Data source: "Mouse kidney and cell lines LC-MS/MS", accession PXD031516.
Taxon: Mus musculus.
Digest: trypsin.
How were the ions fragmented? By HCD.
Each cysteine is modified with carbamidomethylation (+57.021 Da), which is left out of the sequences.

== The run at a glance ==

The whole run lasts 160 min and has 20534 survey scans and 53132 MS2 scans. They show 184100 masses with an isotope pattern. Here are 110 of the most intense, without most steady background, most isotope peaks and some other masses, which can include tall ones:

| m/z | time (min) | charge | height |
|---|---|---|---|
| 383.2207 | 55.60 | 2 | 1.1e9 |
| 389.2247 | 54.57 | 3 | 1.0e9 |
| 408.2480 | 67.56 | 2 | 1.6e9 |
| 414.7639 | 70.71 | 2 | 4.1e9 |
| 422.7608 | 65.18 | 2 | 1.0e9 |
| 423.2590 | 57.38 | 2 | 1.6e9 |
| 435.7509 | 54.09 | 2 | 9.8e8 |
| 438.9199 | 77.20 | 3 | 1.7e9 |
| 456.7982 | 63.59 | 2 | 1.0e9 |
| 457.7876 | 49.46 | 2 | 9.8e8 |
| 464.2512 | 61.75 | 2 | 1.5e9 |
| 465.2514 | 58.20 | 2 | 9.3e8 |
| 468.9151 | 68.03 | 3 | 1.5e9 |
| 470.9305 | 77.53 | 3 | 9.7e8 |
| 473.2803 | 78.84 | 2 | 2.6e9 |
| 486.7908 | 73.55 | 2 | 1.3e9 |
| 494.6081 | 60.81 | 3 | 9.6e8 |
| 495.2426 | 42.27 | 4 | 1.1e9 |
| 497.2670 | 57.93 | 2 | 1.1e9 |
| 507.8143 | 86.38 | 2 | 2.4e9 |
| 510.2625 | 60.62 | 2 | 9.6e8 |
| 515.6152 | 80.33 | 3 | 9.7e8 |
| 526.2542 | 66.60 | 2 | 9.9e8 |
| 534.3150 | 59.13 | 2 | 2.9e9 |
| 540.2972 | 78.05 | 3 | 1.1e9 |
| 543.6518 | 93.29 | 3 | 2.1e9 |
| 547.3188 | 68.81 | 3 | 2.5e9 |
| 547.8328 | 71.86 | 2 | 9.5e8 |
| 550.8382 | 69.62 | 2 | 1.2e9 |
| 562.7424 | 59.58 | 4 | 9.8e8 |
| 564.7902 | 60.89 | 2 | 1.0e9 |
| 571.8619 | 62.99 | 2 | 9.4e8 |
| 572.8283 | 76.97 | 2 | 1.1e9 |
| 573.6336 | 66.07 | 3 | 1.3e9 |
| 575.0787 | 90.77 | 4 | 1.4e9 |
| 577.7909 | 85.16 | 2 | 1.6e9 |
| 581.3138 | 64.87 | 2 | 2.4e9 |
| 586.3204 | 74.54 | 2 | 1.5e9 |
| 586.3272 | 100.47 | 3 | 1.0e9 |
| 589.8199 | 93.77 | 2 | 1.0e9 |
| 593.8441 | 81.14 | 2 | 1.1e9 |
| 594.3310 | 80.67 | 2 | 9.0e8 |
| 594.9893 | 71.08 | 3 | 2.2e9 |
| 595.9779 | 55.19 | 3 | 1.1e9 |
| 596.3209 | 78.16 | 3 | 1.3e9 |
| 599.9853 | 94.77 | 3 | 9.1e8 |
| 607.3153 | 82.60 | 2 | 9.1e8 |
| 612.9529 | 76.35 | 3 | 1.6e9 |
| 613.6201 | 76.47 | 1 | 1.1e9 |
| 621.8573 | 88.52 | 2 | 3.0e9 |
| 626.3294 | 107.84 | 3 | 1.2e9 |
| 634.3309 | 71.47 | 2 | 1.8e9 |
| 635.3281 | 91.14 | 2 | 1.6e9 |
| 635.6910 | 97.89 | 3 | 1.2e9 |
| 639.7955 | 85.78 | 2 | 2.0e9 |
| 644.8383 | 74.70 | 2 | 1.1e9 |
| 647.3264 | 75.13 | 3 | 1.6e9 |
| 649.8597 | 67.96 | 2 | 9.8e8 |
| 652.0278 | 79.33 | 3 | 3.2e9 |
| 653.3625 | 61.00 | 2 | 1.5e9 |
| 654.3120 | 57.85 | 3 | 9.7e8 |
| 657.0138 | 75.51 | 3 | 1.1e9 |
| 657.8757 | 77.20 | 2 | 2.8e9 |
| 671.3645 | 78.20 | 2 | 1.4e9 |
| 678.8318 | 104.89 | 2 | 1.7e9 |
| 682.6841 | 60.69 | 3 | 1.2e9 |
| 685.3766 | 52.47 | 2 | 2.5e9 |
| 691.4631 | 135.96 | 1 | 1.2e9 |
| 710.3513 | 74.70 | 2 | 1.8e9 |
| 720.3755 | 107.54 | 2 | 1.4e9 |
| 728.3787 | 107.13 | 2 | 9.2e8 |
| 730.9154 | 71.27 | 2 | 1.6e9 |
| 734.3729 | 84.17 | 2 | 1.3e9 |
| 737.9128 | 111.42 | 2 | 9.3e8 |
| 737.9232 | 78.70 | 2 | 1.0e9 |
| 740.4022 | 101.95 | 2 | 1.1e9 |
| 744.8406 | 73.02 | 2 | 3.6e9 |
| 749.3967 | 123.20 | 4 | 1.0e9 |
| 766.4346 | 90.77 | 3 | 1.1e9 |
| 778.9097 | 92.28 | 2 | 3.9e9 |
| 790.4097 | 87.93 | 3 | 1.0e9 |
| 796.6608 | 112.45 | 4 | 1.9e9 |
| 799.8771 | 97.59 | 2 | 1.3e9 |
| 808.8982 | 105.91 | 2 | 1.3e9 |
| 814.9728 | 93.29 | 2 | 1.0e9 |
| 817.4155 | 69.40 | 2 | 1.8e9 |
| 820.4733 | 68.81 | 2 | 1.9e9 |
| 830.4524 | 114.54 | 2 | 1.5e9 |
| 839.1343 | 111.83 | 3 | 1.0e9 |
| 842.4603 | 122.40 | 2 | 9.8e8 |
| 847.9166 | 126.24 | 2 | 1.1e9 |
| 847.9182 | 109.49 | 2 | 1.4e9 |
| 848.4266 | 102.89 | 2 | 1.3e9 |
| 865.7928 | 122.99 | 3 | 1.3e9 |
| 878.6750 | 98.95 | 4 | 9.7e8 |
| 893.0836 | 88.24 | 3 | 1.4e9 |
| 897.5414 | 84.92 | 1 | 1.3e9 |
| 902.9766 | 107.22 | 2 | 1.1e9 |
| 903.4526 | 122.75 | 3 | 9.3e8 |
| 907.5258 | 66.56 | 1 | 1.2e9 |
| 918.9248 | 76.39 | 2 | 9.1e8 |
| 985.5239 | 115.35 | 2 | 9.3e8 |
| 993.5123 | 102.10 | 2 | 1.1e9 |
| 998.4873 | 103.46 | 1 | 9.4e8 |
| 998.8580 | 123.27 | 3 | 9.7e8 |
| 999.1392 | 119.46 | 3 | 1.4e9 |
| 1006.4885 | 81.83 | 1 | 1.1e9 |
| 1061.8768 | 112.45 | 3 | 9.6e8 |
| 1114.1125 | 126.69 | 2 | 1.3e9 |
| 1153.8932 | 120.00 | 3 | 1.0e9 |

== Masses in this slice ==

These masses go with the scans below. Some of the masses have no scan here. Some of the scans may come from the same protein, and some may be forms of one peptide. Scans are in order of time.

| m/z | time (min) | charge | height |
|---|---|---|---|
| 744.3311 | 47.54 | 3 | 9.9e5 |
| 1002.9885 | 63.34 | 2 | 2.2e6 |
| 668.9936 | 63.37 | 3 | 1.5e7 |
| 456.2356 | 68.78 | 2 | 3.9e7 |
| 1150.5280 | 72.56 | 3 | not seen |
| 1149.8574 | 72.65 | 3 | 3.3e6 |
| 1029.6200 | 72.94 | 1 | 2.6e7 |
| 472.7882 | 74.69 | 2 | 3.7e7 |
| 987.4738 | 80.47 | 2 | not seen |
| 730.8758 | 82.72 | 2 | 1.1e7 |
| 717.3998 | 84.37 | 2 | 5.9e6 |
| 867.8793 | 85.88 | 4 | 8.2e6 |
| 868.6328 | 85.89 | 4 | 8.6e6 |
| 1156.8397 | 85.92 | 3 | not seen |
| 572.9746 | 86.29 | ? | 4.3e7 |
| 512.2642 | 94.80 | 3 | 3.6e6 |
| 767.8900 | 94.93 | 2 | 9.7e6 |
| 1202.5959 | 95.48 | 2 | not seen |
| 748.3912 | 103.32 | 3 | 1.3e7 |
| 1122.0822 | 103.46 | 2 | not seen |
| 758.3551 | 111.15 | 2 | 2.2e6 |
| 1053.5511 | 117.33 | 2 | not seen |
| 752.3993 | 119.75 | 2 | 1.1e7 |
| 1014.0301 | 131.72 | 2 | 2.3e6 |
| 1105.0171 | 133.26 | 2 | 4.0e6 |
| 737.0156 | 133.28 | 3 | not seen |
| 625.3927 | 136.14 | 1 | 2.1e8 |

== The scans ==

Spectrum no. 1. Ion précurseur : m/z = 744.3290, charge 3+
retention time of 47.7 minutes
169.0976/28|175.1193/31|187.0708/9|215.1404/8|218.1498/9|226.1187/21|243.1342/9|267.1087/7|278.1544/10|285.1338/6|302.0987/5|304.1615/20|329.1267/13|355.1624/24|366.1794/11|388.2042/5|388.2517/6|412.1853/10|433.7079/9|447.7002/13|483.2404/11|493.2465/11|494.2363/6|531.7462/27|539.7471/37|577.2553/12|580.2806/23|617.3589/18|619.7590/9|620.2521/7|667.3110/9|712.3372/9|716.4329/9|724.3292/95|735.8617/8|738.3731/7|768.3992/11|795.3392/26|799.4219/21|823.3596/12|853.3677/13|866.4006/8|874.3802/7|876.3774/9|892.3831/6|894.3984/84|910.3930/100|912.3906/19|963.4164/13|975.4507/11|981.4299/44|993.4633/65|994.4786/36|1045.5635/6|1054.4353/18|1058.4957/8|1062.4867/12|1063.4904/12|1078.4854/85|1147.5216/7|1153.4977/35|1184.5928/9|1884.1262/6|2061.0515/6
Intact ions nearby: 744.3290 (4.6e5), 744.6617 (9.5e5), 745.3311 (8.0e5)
Best candidate: VN[+0.9840]GEGVHEAVCPAGEGSSSQMK, probability 0.95
Identified fragments: y2 = 278.1544, y4 = 493.2465, y5 = 580.2806, y6 = 667.3110, y7 = 724.3292, y8 = 853.3677, y9 = 910.3930, y10 = 981.4299, y11 = 1078.4854, y11++ = 539.7471, y12++ = 619.7590, b8 = 823.3596, b8++ = 412.1853, b9 = 894.3984, b9++ = 447.7002, b10 = 993.4633, b11 = 1153.4977, b11++ = 577.2553, y3-H2O = 388.2042, y9-H2O = 892.3831, y10-H2O = 963.4164, b9-H2O = 876.3774, b10-H2O = 975.4507, a9 = 866.4006, internal-PA = 169.0976, internal-GE = 187.0708, internal-PAG = 226.1187, internal-HE = 267.1087, internal-N[+0.9840]GE = 302.0987, internal-CPA = 329.1267, internal-PAGE = 355.1624, internal-VHE = 366.1794

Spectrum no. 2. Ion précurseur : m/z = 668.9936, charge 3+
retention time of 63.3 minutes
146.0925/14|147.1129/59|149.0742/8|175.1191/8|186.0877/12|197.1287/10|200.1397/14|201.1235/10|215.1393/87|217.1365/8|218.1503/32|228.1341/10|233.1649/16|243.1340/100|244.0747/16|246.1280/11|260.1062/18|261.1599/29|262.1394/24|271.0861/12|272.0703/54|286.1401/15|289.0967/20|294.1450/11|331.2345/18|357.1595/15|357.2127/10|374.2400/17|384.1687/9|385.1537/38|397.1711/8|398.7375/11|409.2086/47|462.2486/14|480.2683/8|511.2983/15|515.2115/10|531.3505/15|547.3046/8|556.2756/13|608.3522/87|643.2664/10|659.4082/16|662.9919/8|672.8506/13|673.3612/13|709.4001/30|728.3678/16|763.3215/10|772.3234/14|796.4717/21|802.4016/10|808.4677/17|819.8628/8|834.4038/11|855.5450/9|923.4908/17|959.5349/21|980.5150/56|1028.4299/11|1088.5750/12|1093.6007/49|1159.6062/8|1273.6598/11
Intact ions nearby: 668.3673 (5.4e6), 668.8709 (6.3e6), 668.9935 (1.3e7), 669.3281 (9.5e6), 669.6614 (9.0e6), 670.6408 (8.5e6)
Best candidate: QCIMQANAEYHQSILAK, probability 0.99
Identified fragments: y1 = 147.1129, y2 = 218.1503, y3 = 331.2345, y5 = 531.3505, y6 = 659.4082, y7 = 796.4717, y7++ = 398.7375, y8 = 959.5349, y8++ = 480.2683, y9 = 1088.5750, y10 = 1159.6062, y11 = 1273.6598, y12++ = 672.8506, y14++ = 802.4016, b2 = 289.0967, y2-H2O = 200.1397, y2-NH3 = 201.1235, y13-NH3++ = 728.3678, b2-H2O = 271.0861, b2-NH3 = 272.0703, b3-H2O = 384.1687, b3-NH3 = 385.1537, b4-H2O = 515.2115, b5-H2O = 643.2664, b9-H2O = 1028.4299, b13-H2O++ = 772.3234, precursor-H2O+++ = 662.9919
Apparently also in the isolation window: IELGDVTPHNIK (2+), giving b2 = 243.1340, y3 = 374.2400, y4 = 511.2983, y5 = 608.3522, y6 = 709.4001, y7 = 808.4677, y8 = 923.4908, y9 = 980.5150, y10 = 1093.6007

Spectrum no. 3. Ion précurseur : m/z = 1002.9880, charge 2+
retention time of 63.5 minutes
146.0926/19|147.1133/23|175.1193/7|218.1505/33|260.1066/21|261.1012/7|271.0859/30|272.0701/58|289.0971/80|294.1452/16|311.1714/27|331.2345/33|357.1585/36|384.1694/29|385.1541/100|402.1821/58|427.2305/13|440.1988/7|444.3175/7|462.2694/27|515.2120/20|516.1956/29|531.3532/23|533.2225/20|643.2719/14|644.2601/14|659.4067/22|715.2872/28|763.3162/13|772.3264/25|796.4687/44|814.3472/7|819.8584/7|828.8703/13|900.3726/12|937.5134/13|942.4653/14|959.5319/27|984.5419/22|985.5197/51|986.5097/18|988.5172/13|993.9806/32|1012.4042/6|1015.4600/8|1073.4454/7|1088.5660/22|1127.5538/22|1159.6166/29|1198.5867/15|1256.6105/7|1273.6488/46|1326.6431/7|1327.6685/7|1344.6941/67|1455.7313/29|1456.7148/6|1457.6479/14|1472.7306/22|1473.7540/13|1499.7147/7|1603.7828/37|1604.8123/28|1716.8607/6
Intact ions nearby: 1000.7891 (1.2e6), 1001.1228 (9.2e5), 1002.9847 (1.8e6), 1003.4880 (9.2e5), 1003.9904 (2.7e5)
The same neutral mass as scan 2, at another charge and at about the same time. Recurring here: scan 2's y3, y5, y6, y7, y8, y9, y10 and y11.
Best candidate: QCIMQANAEYHQSILAK, probability 0.99
Identified fragments: y1 = 147.1133, y2 = 218.1505, y3 = 331.2345, y4 = 444.3175, y5 = 531.3532, y6 = 659.4067, y7 = 796.4687, y8 = 959.5319, y9 = 1088.5660, y10 = 1159.6166, y11 = 1273.6488, y12 = 1344.6941, y13 = 1472.7306, y14 = 1603.7828, y15 = 1716.8607, b2 = 289.0971, b3 = 402.1821, b4 = 533.2225, y11-NH3 = 1256.6105, y12-NH3 = 1327.6685, y13-NH3 = 1455.7313, b2-H2O = 271.0859, b2-NH3 = 272.0701, b3-H2O = 384.1694, b3-NH3 = 385.1541, b4-H2O = 515.2120, b4-NH3 = 516.1956, b5-H2O = 643.2719, b5-NH3 = 644.2601, b6-NH3 = 715.2872, b8-NH3 = 900.3726, b13-H2O++ = 772.3264, b14-H2O++ = 828.8703, a2 = 261.1012, precursor-H2O++ = 993.9806, internal-MQ = 260.1066

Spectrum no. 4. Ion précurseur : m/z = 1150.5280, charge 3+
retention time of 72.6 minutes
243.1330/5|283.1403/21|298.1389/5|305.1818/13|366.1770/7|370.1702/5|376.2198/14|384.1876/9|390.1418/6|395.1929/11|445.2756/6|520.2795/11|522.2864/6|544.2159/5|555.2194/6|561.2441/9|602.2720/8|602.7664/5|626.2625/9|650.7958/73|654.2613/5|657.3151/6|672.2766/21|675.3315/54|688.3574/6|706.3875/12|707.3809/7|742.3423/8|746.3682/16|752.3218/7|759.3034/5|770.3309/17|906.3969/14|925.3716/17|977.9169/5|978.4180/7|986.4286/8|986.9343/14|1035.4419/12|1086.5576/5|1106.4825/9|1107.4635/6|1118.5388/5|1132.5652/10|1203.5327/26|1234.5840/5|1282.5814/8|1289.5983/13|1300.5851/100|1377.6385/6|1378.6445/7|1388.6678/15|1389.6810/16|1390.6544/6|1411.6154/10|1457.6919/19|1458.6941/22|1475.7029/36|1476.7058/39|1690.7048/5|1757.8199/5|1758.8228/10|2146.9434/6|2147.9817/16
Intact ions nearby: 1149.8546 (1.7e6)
Best candidate: LESESSHPPPLDVSPGQTCQPPAECAPSDATGK with an M+3 precursor, probability 0.85; else other, probability 0.15
Identified fragments: y3 = 305.1818, y4 = 376.2198, y7 = 675.3315, y8 = 746.3682, y9 = 906.3969, y10 = 1035.4419, y11 = 1106.4825, y12 = 1203.5327, y12++ = 602.2720, y13 = 1300.5851, y13++ = 650.7958, y19++ = 986.4286, b2 = 243.1330, b7 = 770.3309, b12 = 1289.5983, b13 = 1388.6678, b14 = 1475.7029, b17 = 1757.8199, y7-H2O = 657.3151, y13-H2O = 1282.5814, y14-NH3 = 1411.6154, y19-NH3++ = 977.9169, b7-H2O = 752.3218, b14-H2O = 1457.6919, a7 = 742.3423, internal-PGQ = 283.1403, internal-PAE = 298.1389, internal-SPGQ = 370.1702, internal-PGQT = 384.1876, internal-QTC = 390.1418, internal-PPAE = 395.1929, internal-PPPLD = 520.2795, internal-PGQTC = 544.2159, internal-PPAEC = 555.2194, internal-PPAECA = 626.2625, internal-PGQTCQ = 672.2766, y19-NH3++ M+1 = 978.4180, y19++ M+1 = 986.9343, b13 M+1 = 1389.6810, b14-H2O M+1 = 1458.6941, b14 M+1 = 1476.7058, b17 M+1 = 1758.8228

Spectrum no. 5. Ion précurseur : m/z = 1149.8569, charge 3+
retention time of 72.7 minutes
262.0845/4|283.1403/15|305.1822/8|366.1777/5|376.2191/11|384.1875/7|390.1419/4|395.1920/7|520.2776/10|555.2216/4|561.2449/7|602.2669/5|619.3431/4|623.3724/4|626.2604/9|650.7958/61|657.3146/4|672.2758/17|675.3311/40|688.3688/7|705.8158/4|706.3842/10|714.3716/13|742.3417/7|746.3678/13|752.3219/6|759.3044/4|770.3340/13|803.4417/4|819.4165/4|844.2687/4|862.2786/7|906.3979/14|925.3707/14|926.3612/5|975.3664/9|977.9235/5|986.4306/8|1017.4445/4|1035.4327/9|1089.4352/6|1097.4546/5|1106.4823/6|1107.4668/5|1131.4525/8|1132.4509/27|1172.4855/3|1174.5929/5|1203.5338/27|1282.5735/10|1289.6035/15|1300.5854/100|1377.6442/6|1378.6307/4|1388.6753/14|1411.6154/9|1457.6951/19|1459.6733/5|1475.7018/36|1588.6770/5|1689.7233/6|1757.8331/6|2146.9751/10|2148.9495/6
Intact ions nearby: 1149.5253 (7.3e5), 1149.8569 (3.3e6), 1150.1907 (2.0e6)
Best candidate: LESESSHPPPLDVSPGQTCQPPAECAPSDATGK with an M+1 precursor, probability 0.99
Identified fragments: y3 = 305.1822, y4 = 376.2191, y7 = 675.3311, y8 = 746.3678, y9 = 906.3979, y10 = 1035.4327, y11 = 1106.4823, y12 = 1203.5338, y12++ = 602.2669, y13 = 1300.5854, y13++ = 650.7958, y15 = 1588.6770, y16 = 1689.7233, y19++ = 986.4306, b7 = 770.3340, b12 = 1289.6035, b13 = 1388.6753, b14 = 1475.7018, b17 = 1757.8331, b20 = 2146.9751, y7-H2O = 657.3146, y13-H2O = 1282.5735, y14-NH3 = 1411.6154, y14-H2O++ = 705.8158, y19-NH3++ = 977.9235, b7-H2O = 752.3219, b14-H2O = 1457.6951, a7 = 742.3417, internal-TC = 262.0845, internal-PGQ = 283.1403, internal-PGQT = 384.1875, internal-QTC = 390.1419, internal-PPAE = 395.1920, internal-PPPLD = 520.2776, internal-PPAEC = 555.2216, internal-PPPLDV = 619.3431, internal-PPAECA = 626.2604, internal-PGQTCQ = 672.2758

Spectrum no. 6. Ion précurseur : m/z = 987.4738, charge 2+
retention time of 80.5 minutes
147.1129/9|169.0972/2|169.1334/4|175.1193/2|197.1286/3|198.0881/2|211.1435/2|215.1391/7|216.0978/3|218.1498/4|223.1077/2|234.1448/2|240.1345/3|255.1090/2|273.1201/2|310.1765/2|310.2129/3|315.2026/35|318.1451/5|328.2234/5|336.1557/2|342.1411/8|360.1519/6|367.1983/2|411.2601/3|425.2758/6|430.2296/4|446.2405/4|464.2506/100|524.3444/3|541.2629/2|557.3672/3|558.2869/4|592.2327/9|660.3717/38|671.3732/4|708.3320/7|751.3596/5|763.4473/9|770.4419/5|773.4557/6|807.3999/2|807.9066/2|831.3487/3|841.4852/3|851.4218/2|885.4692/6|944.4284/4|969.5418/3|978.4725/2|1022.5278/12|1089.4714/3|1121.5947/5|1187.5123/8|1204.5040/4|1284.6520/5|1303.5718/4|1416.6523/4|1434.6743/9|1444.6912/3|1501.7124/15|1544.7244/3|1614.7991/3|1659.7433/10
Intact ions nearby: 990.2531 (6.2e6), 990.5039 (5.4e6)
Best candidate: GSQSIGCYVHDVIQDPAK, probability 0.99
Identified fragments: y1 = 147.1129, y2 = 218.1498, y3 = 315.2026, y4 = 430.2296, y5 = 558.2869, y6 = 671.3732, y7 = 770.4419, y8 = 885.4692, y9 = 1022.5278, y10 = 1121.5947, y11 = 1284.6520, y12 = 1444.6912, y13 = 1501.7124, y13++ = 751.3596, y14 = 1614.7991, y14++ = 807.9066, y15++ = 851.4218, b3 = 273.1201, b4 = 360.1519, b10 = 1089.4714, b11 = 1204.5040, b12 = 1303.5718, b13 = 1416.6523, b14 = 1544.7244, b15 = 1659.7433, y5-NH3 = 541.2629, b3-H2O = 255.1090, b4-H2O = 342.1411, precursor-H2O++ = 978.4725

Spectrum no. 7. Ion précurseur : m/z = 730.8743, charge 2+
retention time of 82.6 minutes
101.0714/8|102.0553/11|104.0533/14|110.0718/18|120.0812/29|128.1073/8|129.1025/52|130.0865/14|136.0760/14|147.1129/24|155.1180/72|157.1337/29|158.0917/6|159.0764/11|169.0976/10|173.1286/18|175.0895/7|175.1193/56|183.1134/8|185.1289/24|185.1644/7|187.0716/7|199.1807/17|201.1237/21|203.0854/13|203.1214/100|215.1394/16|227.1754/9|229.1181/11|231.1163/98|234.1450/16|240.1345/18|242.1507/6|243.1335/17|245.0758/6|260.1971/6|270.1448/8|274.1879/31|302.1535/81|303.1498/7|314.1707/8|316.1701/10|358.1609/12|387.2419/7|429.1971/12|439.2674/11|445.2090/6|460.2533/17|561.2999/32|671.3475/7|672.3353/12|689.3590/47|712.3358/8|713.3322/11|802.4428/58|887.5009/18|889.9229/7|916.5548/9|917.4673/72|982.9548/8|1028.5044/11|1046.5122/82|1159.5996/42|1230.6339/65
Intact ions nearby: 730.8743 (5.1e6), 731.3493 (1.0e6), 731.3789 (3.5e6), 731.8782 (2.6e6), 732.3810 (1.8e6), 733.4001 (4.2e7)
Best candidate: VMALEDIQTGEVR, probability 0.99
Identified fragments: y1 = 175.1193, y2 = 274.1879, y4 = 460.2533, y5 = 561.2999, y6 = 689.3590, y7 = 802.4428, y8 = 917.4673, y9 = 1046.5122, y10 = 1159.5996, y11 = 1230.6339, b2 = 231.1163, b3 = 302.1535, y1-NH3 = 158.0917, y6-H2O = 671.3475, y6-NH3 = 672.3353, y9-H2O = 1028.5044, a2 = 203.1214, internal-AL-CO = 157.1337, internal-TG = 159.0764, internal-MA-CO = 175.0895, internal-AL = 185.1289, internal-GE = 187.0716, internal-DI-CO = 201.1237, internal-MA = 203.0854, internal-LE-CO = 215.1394, internal-DI = 229.1181, internal-IQ = 242.1507, internal-LE = 243.1335, internal-ED = 245.0758, internal-ALE = 314.1707, internal-MAL = 316.1701, internal-LED = 358.1609, internal-ALED = 429.1971, internal-MALE = 445.2090, immonium Q = 101.0714, immonium E = 102.0553, immonium M = 104.0533

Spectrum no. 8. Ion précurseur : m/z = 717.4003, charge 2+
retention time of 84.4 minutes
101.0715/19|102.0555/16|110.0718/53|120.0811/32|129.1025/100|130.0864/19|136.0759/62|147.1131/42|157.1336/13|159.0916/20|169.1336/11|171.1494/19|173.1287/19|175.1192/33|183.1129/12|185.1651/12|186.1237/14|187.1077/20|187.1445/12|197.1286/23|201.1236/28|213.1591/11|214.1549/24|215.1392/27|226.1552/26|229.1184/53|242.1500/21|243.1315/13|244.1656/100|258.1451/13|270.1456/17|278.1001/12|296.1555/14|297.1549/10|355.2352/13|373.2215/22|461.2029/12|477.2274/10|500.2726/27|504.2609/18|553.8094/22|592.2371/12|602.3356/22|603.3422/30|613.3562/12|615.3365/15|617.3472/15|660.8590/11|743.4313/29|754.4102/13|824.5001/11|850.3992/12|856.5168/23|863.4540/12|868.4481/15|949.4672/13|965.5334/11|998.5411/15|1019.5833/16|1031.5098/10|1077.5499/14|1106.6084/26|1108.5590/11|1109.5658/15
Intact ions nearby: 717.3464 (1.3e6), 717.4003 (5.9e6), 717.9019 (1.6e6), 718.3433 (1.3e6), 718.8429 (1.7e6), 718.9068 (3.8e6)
Best candidate: LDVSYIKEELPK, probability 0.99
Identified fragments: y1 = 147.1131, y2 = 244.1656, y5 = 615.3365, y6 = 743.4313, y7 = 856.5168, y8 = 1019.5833, y9 = 1106.6084, y9++ = 553.8094, y10++ = 603.3422, y11++ = 660.8590, b2 = 229.1184, b9 = 1077.5499, y1-H2O = 129.1025, y1-NH3 = 130.0864, y2-H2O = 226.1552, a2 = 201.1236, internal-IKEE = 500.2726, immonium E = 102.0555, immonium Y = 136.0759

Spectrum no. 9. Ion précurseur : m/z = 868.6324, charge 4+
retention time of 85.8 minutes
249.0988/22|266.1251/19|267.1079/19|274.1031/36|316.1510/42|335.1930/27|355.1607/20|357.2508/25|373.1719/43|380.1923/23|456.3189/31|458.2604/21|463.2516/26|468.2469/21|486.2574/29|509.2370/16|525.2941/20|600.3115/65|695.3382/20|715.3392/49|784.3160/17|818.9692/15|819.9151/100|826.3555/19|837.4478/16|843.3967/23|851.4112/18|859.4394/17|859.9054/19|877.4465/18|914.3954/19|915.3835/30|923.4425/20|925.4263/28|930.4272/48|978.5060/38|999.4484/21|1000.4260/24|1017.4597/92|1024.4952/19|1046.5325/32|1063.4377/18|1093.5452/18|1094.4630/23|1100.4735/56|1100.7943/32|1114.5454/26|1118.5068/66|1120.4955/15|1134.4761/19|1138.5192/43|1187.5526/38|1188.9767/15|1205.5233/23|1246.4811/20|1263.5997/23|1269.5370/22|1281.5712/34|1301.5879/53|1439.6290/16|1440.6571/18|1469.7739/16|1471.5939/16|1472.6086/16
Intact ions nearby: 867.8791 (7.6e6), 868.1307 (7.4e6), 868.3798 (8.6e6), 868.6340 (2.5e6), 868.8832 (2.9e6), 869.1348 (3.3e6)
Best candidate: GISDLIEHLDCADSDKDDSTYTSSQDHQTSK with an M+3 precursor, probability 0.99
Identified fragments: y3 = 335.1930, y4 = 463.2516, y5 = 600.3115, y6 = 715.3392, y7 = 843.3967, y8 = 930.4272, y9 = 1017.4597, y9++ = 509.2370, y10 = 1118.5068, y11 = 1281.5712, y16++ = 914.3954, b4 = 373.1719, b5 = 486.2574, b10 = 1093.5452, b13 = 1439.6290, b18++ = 1000.4260, b20++ = 1094.4630, y7-NH3 = 826.3555, y9-H2O = 999.4484, y14-NH3++ = 784.3160, b4-H2O = 355.1607, b5-H2O = 468.2469, a5 = 458.2604, internal-EH-H2O = 249.0988, internal-HQ = 266.1251, internal-EH = 267.1079, internal-ADS = 274.1031, internal-ISD = 316.1510, internal-IEH = 380.1923

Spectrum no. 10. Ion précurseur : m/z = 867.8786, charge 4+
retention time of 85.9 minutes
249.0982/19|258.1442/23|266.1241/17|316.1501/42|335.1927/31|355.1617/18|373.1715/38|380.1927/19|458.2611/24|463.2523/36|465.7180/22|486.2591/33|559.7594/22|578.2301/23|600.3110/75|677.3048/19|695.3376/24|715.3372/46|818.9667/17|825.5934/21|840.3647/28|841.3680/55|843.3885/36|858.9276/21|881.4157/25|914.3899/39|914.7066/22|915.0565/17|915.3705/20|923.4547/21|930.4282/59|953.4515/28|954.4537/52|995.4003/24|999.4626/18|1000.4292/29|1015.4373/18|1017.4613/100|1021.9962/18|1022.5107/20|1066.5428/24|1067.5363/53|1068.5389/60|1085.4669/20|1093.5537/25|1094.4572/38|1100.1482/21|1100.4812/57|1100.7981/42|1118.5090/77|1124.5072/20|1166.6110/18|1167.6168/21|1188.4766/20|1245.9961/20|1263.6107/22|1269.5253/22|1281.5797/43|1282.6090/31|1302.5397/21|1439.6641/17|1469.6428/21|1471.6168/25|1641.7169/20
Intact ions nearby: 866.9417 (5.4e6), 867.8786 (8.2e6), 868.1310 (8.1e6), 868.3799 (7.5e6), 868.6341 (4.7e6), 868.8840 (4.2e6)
Best candidate: GISDLIEHLDCADSDKDDSTYTSSQDHQTSK, probability 0.99
Identified fragments: y3 = 335.1927, y4 = 463.2523, y5 = 600.3110, y6 = 715.3372, y7 = 843.3885, y8 = 930.4282, y8++ = 465.7180, y9 = 1017.4613, y10 = 1118.5090, y10++ = 559.7594, y11 = 1281.5797, y13 = 1469.6428, y16++ = 914.3899, y18++ = 1015.4373, y21++ = 1188.4766, y22++ = 1245.9961, y23++ = 1302.5397, y29+++ = 1100.1482, b3 = 258.1442, b4 = 373.1715, b5 = 486.2591, b10 = 1093.5537, b13 = 1439.6641, b15 = 1641.7169, b18++ = 1000.4292, b20++ = 1094.4572, y9-H2O = 999.4626, y10-H2O = 1100.4812, b4-H2O = 355.1617, b20-H2O++ = 1085.4669, a5 = 458.2611, internal-HQ = 266.1241, internal-ISD = 316.1501, internal-IEH = 380.1927

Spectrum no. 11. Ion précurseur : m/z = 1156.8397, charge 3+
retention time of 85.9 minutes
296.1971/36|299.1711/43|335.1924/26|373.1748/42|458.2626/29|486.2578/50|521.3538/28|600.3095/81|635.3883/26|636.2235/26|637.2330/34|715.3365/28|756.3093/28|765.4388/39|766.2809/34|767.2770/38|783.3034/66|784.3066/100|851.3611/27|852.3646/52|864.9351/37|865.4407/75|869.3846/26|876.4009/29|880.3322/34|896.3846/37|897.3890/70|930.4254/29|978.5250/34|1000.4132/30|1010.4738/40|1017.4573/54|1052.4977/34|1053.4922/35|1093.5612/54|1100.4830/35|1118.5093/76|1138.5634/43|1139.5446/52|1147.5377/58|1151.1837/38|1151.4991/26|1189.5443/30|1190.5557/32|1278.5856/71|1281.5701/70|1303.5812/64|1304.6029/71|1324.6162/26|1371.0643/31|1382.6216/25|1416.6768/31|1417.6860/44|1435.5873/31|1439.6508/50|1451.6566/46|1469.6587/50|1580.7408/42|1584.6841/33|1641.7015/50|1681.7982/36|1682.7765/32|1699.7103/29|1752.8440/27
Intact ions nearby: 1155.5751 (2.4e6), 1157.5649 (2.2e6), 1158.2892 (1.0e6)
Same neutral mass as scan 10, in a different charge state and at about the same time. The peaks in common include that scan's y3, y5, y6, y8, y9, y10, y11 and y13.
Best candidate: GISDLIEHLDCADSDKDDSTYTSSQDHQTSK, probability 0.99
Identified fragments: y3 = 335.1924, y5 = 600.3095, y6 = 715.3365, y8 = 930.4254, y9 = 1017.4573, y10 = 1118.5093, y11 = 1281.5701, y12 = 1382.6216, y13 = 1469.6587, y14 = 1584.6841, y15 = 1699.7103, y24++ = 1371.0643, y25++ = 1435.5873, b4 = 373.1748, b5 = 486.2578, b8 = 865.4407, b9 = 978.5250, b10 = 1093.5612, b12 = 1324.6162, b13 = 1439.6508, b15 = 1641.7015, y10-H2O = 1100.4830, y13-H2O = 1451.6566, b16-H2O++ = 876.4009, a5 = 458.2626

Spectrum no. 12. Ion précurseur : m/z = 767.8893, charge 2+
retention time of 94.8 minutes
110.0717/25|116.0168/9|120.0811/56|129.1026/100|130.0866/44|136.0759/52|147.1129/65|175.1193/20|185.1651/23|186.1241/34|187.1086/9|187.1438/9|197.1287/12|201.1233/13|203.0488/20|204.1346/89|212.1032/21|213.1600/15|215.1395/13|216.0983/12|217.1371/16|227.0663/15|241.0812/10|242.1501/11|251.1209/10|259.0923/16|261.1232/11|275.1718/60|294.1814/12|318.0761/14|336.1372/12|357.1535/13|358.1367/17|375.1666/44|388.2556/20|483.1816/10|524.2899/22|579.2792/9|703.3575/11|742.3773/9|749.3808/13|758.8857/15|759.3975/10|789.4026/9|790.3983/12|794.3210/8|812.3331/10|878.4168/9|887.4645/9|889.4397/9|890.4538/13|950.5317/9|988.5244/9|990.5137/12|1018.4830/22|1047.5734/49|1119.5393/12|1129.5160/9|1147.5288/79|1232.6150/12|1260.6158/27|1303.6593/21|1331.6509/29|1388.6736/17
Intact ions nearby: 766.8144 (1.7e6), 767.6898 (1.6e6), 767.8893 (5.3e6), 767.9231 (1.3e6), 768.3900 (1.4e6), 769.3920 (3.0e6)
Best candidate: EEVLRDFEELAGK, probability 0.99
Identified fragments: y1 = 147.1129, y2 = 204.1346, y3 = 275.1718, y4 = 388.2556, b2 = 259.0923, b6 = 742.3773, b7 = 889.4397, b8 = 1018.4830, b9 = 1147.5288, b10 = 1260.6158, b11 = 1331.6509, b12 = 1388.6736, y1-H2O = 129.1026, y1-NH3 = 130.0866, y2-H2O = 186.1241, y2-NH3 = 187.1086, b2-H2O = 241.0812, b9-H2O = 1129.5160, a9 = 1119.5393, a10 = 1232.6150, a11 = 1303.6593, precursor-H2O++ = 758.8857, internal-VL-CO = 185.1651, internal-VL = 213.1600, internal-LAG = 242.1501, immonium F = 120.0811

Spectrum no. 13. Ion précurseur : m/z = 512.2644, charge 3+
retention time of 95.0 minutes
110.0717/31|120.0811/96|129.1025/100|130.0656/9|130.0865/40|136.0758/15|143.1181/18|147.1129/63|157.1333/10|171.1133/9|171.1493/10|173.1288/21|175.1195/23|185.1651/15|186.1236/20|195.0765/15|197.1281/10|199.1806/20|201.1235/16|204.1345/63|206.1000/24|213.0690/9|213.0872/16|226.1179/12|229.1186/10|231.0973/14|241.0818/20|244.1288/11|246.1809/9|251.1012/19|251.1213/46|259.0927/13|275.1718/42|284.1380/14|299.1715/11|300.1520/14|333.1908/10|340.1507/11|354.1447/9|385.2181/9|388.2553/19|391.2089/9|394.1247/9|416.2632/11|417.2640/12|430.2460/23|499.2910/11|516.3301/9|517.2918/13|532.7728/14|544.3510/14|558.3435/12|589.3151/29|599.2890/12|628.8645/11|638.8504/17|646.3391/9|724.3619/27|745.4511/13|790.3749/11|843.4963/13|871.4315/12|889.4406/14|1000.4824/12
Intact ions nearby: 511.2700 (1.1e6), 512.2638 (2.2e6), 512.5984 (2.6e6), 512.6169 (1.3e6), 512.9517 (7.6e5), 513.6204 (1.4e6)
Same neutral mass as scan 12, at another charge and at about the same time. Shared peaks include that scan's b2, b7, y1, y2, y3 and y4.
Best candidate: EEVLRDFEELAGK, probability 0.99
Identified fragments: y1 = 147.1129, y2 = 204.1345, y3 = 275.1718, y4 = 388.2553, y6 = 646.3391, y9++ = 532.7728, y10++ = 589.3151, y11++ = 638.8504, b2 = 259.0927, b7 = 889.4406, y1-H2O = 129.1025, y1-NH3 = 130.0865, y2-H2O = 186.1236, y5-H2O = 499.2910, b2-H2O = 241.0818, b3-H2O = 340.1507, b6-H2O = 724.3619, b7-H2O = 871.4315, b8-H2O = 1000.4824, a2 = 231.0973, internal-EV-CO = 201.1235, internal-EV = 229.1186, internal-LRD = 385.2181, immonium F = 120.0811

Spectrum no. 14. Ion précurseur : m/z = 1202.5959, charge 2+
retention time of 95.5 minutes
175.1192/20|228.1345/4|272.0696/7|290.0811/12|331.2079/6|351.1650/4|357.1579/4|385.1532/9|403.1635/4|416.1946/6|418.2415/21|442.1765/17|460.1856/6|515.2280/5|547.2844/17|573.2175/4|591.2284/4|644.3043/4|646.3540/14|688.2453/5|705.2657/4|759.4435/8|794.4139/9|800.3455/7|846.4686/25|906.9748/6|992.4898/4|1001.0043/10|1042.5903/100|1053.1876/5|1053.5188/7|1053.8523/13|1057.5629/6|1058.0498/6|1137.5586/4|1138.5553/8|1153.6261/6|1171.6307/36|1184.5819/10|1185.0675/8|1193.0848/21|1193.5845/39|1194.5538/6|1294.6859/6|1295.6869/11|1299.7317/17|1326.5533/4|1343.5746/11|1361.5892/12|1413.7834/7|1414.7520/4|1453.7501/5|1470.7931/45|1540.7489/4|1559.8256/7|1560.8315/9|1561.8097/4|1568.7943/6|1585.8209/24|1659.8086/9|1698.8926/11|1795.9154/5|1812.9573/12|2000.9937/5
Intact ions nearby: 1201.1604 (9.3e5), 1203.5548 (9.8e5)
Best candidate: ECLGMNLDGNKEPVSLVESGVR with an M+1 precursor, probability 0.90
Identified fragments: y1 = 175.1192, y3 = 331.2079, y4 = 418.2415, y5 = 547.2844, y6 = 646.3540, y7 = 759.4435, y8 = 846.4686, y10 = 1042.5903, y11 = 1171.6307, y12 = 1299.7317, y13 = 1413.7834, y14 = 1470.7931, y15 = 1585.8209, y16 = 1698.8926, y17 = 1812.9573, y17++ = 906.9748, y19 = 2000.9937, y19++ = 1001.0043, y20++ = 1057.5629, y21++ = 1137.5586, b2 = 290.0811, b3 = 403.1635, b4 = 460.1856, b5 = 591.2284, b6 = 705.2657, b12 = 1361.5892, y11-H2O = 1153.6261, y14-NH3 = 1453.7501, y15-NH3 = 1568.7943, y17-NH3 = 1795.9154, y19-NH3++ = 992.4898, b2-H2O = 272.0696, b3-H2O = 385.1532, b4-H2O = 442.1765, b5-H2O = 573.2175, b6-NH3 = 688.2453, b7-H2O = 800.3455, b12-H2O = 1343.5746, precursor-H2O++ = 1193.0848, precursor-NH3++ = 1193.5845, internal-NL = 228.1345, internal-LGMN = 416.1946

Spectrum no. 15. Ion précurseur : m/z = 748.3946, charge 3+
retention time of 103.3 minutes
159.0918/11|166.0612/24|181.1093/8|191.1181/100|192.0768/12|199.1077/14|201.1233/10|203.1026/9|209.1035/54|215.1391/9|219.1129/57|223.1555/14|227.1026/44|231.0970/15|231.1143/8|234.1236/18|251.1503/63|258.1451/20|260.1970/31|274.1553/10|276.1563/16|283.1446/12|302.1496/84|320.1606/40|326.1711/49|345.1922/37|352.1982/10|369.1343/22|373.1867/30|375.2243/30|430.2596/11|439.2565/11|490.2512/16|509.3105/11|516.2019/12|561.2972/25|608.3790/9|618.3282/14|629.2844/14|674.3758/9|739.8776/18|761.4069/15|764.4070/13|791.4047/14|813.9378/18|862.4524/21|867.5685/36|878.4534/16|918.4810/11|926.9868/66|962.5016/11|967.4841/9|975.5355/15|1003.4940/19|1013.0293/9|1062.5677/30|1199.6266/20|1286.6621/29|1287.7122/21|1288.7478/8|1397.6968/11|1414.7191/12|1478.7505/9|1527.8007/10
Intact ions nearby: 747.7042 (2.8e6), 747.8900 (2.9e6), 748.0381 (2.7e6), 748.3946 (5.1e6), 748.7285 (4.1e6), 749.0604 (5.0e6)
Best candidate: AFTAPEVLQSHSLTSLADVEK, probability 0.99
Identified fragments: y2 = 276.1563, y3 = 375.2243, y4 = 490.2512, y6 = 674.3758, y7 = 761.4069, y8 = 862.4524, y9 = 975.5355, y10 = 1062.5677, y11 = 1199.6266, y12 = 1286.6621, y13 = 1414.7191, y14 = 1527.8007, y14++ = 764.4070, y15++ = 813.9378, y16++ = 878.4534, y17++ = 926.9868, y18++ = 962.5016, y19++ = 1013.0293, b2 = 219.1129, b3 = 320.1606, y2-H2O = 258.1451, y13-NH3 = 1397.6968, y17-NH3++ = 918.4810, b3-H2O = 302.1496, b4-H2O = 373.1867, a2 = 191.1181, internal-PE-CO = 199.1077, internal-SL = 201.1233, internal-LT = 215.1391, internal-PE = 227.1026, internal-PEV = 326.1711, internal-PEVL = 439.2565

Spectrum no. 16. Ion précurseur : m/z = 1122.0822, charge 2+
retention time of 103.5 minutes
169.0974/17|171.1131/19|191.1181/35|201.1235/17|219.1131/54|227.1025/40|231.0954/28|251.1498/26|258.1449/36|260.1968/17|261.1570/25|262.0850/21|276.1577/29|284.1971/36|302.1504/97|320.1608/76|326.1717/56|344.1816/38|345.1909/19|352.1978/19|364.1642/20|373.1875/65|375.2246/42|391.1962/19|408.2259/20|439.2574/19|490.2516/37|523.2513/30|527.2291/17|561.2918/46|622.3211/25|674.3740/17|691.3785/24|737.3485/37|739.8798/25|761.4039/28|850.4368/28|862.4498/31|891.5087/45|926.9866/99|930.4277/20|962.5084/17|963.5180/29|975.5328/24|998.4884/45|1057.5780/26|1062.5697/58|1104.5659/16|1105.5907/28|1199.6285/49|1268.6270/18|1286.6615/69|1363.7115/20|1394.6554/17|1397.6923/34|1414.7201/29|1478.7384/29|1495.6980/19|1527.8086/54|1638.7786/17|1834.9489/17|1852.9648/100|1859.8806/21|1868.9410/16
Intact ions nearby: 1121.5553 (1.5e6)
The same neutral mass as scan 15, in a different charge state and at about the same time. Recurring here: scan 15's y9, y10, y11, y12, y13, y14, y17++ and y18++.
Best candidate: AFTAPEVLQSHSLTSLADVEK, probability 0.99
Identified fragments: y2 = 276.1577, y3 = 375.2246, y4 = 490.2516, y5 = 561.2918, y6 = 674.3740, y7 = 761.4039, y8 = 862.4498, y9 = 975.5328, y10 = 1062.5697, y11 = 1199.6285, y12 = 1286.6615, y13 = 1414.7201, y14 = 1527.8086, y17 = 1852.9648, y17++ = 926.9866, y18++ = 962.5084, b2 = 219.1131, b3 = 320.1608, b4 = 391.1962, b12 = 1268.6270, b18 = 1868.9410, y2-H2O = 258.1449, y13-NH3 = 1397.6923, y17-H2O = 1834.9489, b3-H2O = 302.1504, b4-H2O = 373.1875, b13-H2O = 1363.7115, a2 = 191.1181, internal-AP = 169.0974, internal-SL = 201.1235, internal-PE = 227.1025, internal-PEV = 326.1717, internal-PEVL = 439.2574

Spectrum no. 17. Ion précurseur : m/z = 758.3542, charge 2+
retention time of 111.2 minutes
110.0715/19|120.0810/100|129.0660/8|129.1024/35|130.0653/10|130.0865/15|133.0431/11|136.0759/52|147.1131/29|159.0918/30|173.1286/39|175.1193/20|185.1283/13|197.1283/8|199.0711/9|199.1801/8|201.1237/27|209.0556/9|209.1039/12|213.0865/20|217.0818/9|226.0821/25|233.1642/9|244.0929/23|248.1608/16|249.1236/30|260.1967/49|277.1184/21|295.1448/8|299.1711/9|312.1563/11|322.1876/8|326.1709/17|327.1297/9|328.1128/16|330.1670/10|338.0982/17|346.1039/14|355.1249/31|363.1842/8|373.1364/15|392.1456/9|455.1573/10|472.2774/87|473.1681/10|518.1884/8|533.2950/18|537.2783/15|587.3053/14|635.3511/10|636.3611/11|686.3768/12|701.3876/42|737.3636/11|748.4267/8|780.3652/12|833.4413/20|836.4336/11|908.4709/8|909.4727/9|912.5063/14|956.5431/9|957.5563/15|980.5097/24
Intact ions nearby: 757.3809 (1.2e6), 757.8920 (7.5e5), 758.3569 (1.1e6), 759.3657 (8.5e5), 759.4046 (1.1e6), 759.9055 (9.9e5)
Best candidate: ENEYFFVDPDLK, probability 0.99
Identified fragments: y1 = 147.1131, y2 = 260.1967, y4 = 472.2774, y5 = 587.3053, y6 = 686.3768, y7 = 833.4413, y8 = 980.5097, b2 = 244.0929, b3 = 373.1364, y1-H2O = 129.1024, y1-NH3 = 130.0865, b2-H2O = 226.0821, b3-H2O = 355.1249, b4-H2O = 518.1884, internal-DP = 213.0865, internal-FF = 295.1448, internal-VDP = 312.1563, internal-PDL = 326.1709, internal-DPD = 328.1128, immonium F = 120.0810, immonium Y = 136.0759

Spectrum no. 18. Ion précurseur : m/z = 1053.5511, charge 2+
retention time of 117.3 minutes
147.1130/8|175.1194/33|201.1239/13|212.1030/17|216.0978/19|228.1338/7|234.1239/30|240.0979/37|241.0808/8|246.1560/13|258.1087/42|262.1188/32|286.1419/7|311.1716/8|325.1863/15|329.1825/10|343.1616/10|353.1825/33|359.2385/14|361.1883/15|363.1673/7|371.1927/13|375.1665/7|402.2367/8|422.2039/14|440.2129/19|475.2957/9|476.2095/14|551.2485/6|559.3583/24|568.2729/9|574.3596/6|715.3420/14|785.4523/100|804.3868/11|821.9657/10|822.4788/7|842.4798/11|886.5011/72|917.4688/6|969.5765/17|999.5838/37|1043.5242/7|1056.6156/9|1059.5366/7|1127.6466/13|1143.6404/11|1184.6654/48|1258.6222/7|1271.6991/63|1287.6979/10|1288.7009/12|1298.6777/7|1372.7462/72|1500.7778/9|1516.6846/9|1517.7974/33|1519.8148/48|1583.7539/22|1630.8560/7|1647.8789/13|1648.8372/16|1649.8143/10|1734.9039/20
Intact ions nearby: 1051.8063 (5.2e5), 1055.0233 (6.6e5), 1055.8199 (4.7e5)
Best candidate: NFVDLPNYSSPNALVLNTK, probability 0.98
Identified fragments: y1 = 147.1130, y4 = 475.2957, y5 = 574.3596, y9 = 969.5765, y10 = 1056.6156, y11 = 1143.6404, y14 = 1517.7974, b2 = 262.1188, b3 = 361.1883, b4 = 476.2095, y12-H2O = 1288.7009, y14-NH3 = 1500.7778, a2 = 234.1239
Apparently also in the isolation window: EQLSQFTSGQITPESLLAR (2+), giving y1 = 175.1194, y2 = 246.1560, b2 = 258.1087, y3 = 359.2385, b3 = 371.1927, y5 = 559.3583, y7 = 785.4523, y8 = 886.5011, y9 = 999.5838, y10 = 1127.6466, y11 = 1184.6654, y12 = 1271.6991, y13 = 1372.7462, y14 = 1519.8148, y15 = 1647.8789, y16 = 1734.9039

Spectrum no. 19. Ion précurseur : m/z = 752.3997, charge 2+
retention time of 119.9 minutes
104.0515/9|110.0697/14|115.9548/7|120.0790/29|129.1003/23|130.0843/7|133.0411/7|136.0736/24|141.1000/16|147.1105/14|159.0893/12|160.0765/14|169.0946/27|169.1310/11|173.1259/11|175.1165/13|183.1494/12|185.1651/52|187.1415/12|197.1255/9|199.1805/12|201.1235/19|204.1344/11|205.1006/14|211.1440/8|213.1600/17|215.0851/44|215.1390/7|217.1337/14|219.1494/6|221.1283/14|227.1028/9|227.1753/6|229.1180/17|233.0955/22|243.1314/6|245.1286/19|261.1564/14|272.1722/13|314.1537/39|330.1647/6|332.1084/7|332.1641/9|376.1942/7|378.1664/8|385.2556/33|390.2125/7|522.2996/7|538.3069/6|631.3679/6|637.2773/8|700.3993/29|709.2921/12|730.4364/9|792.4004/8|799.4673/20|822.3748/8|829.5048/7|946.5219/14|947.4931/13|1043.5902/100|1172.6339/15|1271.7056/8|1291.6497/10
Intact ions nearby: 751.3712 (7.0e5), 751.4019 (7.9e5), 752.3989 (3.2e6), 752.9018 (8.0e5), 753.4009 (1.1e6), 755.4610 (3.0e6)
Best candidate: MTVEPFVSLDLPR, probability 0.99
Identified fragments: y1 = 175.1165, y2 = 272.1722, y3 = 385.2556, y6 = 700.3993, y7 = 799.4673, y9 = 1043.5902, y9++ = 522.2996, y10 = 1172.6339, y11 = 1271.7056, b2 = 233.0955, b3 = 332.1641, b2-H2O = 215.0851, b3-H2O = 314.1537, a2 = 205.1006, internal-LP-CO = 183.1494, internal-TV = 201.1235, internal-LP = 211.1440, internal-PF-CO = 217.1337, internal-EP = 227.1028, internal-VE = 229.1180, internal-PF = 245.1286, internal-TVE = 330.1647, immonium M = 104.0515, immonium F = 120.0790

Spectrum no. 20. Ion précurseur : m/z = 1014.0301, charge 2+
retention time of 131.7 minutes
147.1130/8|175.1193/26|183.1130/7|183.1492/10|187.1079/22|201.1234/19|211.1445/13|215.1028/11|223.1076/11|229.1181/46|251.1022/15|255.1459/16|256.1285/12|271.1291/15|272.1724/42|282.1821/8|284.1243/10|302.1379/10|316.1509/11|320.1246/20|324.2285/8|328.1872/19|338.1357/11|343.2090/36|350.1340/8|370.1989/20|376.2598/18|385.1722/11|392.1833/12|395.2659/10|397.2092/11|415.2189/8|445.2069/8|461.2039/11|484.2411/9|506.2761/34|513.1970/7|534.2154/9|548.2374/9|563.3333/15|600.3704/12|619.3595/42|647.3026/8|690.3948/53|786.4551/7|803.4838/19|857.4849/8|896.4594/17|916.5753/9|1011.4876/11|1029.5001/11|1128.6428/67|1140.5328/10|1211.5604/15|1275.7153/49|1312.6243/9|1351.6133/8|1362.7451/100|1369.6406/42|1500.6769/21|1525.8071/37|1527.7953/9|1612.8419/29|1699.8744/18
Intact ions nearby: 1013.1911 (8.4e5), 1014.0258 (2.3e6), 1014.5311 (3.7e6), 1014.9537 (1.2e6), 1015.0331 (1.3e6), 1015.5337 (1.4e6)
Best candidate: LDVSSYSFDPLLALYAPR, probability 0.99
Identified fragments: y1 = 175.1193, y2 = 272.1724, y3 = 343.2090, y4 = 506.2761, y5 = 619.3595, y6 = 690.3948, y7 = 803.4838, y10 = 1128.6428, y11 = 1275.7153, y12 = 1362.7451, y13 = 1525.8071, y14 = 1612.8419, y15 = 1699.8744, b2 = 229.1181, b3 = 328.1872, b4 = 415.2189, y2-NH3 = 255.1459, y7-NH3 = 786.4551, b4-H2O = 397.2092, b5-H2O = 484.2411, b6-H2O = 647.3026, a2 = 201.1234, internal-PL-CO = 183.1492, internal-VS = 187.1079, internal-PL = 211.1445, internal-DV = 215.1028, internal-SY-CO = 223.1076, internal-SY = 251.1022, internal-DVS-H2O = 284.1243, internal-DVS = 302.1379, internal-SSY-H2O = 320.1246, internal-PLL = 324.2285, internal-SSY = 338.1357, internal-SFD = 350.1340, internal-PLLA = 395.2659, internal-YSFD = 513.1970

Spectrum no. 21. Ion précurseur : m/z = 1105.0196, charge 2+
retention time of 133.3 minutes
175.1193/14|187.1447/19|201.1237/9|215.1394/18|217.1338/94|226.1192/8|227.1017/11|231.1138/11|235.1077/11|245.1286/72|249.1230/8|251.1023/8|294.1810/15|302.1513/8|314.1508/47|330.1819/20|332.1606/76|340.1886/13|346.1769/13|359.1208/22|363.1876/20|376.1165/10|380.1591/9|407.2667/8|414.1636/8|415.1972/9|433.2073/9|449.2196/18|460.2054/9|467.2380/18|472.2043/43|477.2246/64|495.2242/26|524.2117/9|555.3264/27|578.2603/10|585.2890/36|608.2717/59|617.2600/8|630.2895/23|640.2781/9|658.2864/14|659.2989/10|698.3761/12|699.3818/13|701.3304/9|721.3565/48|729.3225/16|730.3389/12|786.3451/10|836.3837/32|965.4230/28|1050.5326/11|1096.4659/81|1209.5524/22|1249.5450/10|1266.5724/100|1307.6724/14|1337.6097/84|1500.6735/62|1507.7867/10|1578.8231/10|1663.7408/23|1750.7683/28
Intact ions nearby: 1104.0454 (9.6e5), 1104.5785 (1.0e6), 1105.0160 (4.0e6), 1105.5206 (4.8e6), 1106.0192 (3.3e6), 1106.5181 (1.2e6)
Best candidate: ITPFSYYAGIMEDIMNSEK, probability 0.99
Identified fragments: y3 = 363.1876, y5 = 608.2717, y6 = 721.3565, y7 = 836.3837, y8 = 965.4230, y9 = 1096.4659, y10 = 1209.5524, y11 = 1266.5724, y12 = 1337.6097, y13 = 1500.6735, y14 = 1663.7408, y15 = 1750.7683, b2 = 215.1394, y4-NH3 = 460.2054, y11-NH3 = 1249.5450, b3-H2O = 294.1810, a2 = 187.1447, internal-PF-CO = 217.1338, internal-FS = 235.1077, internal-PF = 245.1286, internal-SY = 251.1023, internal-GIM = 302.1513, internal-PFS-H2O = 314.1508, internal-PFS = 332.1606, internal-TPF = 346.1769, internal-MED = 376.1165, internal-SYY = 414.1636, internal-TPFS = 433.2073, internal-PFSY = 495.2242, internal-PFSYY = 658.2864, internal-PFSYYA = 729.3225

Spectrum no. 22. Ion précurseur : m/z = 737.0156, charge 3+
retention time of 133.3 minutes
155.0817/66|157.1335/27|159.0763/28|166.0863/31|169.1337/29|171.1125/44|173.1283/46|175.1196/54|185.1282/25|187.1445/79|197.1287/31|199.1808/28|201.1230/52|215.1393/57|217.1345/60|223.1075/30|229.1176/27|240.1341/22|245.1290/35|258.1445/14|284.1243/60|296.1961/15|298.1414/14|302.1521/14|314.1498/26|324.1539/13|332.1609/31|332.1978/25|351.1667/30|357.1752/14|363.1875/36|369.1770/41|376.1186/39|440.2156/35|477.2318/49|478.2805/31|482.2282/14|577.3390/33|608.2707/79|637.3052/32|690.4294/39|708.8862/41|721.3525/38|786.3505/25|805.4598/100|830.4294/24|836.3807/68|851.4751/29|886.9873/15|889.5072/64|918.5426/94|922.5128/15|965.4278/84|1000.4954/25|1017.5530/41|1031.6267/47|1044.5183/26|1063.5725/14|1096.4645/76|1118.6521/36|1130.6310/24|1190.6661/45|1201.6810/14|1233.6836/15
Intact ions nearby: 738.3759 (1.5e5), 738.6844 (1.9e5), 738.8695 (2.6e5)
Same neutral mass as scan 21, at another charge and at about the same time. The peaks in common include that scan's b2, y3, y5, y6, y7, y8 and y9.
Best candidate: ITPFSYYAGIMEDIMNSEK, probability 0.99
Identified fragments: y3 = 363.1875, y4 = 477.2318, y5 = 608.2707, y6 = 721.3525, y7 = 836.3807, y8 = 965.4278, y9 = 1096.4645, b2 = 215.1393, y2-H2O = 258.1445, b2-H2O = 197.1287, a2 = 187.1445, internal-GIM = 302.1521, internal-PFS-H2O = 314.1498, internal-PFS = 332.1609, internal-MED = 376.1186

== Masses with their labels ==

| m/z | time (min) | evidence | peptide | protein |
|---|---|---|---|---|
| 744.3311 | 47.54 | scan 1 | VN[+0.9840]GEGVHEAVCPAGEGSSSQMK | Ptpn13 |
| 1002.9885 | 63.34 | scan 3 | QCIMQANAEYHQSILAK | Pdcd6ip |
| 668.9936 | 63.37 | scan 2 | QCIMQANAEYHQSILAK | Pdcd6ip |
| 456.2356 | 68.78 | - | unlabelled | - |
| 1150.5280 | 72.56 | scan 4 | LESESSHPPPLDVSPGQTCQPPAECAPSDATGK with an M+3 precursor | Ptpn13 |
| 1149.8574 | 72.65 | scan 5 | LESESSHPPPLDVSPGQTCQPPAECAPSDATGK with an M+1 precursor | Ptpn13 |
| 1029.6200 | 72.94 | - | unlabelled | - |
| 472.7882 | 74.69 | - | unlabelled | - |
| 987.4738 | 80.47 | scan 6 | GSQSIGCYVHDVIQDPAK | Ptpn13 |
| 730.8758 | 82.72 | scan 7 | VMALEDIQTGEVR | Ptpn13 |
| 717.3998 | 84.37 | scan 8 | LDVSYIKEELPK | Ptpn13 |
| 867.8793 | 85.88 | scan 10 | GISDLIEHLDCADSDKDDSTYTSSQDHQTSK | Ptpn13 |
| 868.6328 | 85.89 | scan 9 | GISDLIEHLDCADSDKDDSTYTSSQDHQTSK with an M+3 precursor | Ptpn13 |
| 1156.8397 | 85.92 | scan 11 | GISDLIEHLDCADSDKDDSTYTSSQDHQTSK | Ptpn13 |
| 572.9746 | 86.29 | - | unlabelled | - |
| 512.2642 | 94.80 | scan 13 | EEVLRDFEELAGK | Thumpd3 |
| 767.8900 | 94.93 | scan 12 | EEVLRDFEELAGK | Thumpd3 |
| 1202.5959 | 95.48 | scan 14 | ECLGMNLDGNKEPVSLVESGVR with an M+1 precursor | Thumpd3 |
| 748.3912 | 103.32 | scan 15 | AFTAPEVLQSHSLTSLADVEK | a variant or close relative of Ptpn13 |
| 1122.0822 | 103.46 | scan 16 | AFTAPEVLQSHSLTSLADVEK | a variant or close relative of Ptpn13 |
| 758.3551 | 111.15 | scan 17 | ENEYFFVDPDLK | Ptpn13 |
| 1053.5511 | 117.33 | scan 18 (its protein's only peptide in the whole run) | NFVDLPNYSSPNALVLNTK | Piezo1 (rests on one peptide) |
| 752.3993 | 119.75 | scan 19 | MTVEPFVSLDLPR | Ptpn13 |
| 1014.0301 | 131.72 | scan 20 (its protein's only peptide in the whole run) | LDVSSYSFDPLLALYAPR | Lsm11 (rests on one peptide) |
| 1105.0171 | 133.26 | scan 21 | ITPFSYYAGIMEDIMNSEK | Fam91a1 |
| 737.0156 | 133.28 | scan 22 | ITPFSYYAGIMEDIMNSEK | Fam91a1 |
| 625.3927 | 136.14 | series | likely an ethoxylated polymer, in a series with steps of C2H4O | - |

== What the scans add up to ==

- Scans 1, 4, 5, 6, 7, 8, 9, 10, 11, 15, 16, 17 and 19: 9 peptides of Tyrosine-protein phosphatase non-receptor type 13 (Ptpn13, Q64512) or of its close relatives.
- Scans 12, 13 and 14: 2 peptides of tRNA (guanine(6)-N(2))-methyltransferase THUMP3 (Thumpd3, P97770). These scans cover residues 11-32 and 113-125 of its 505 residues.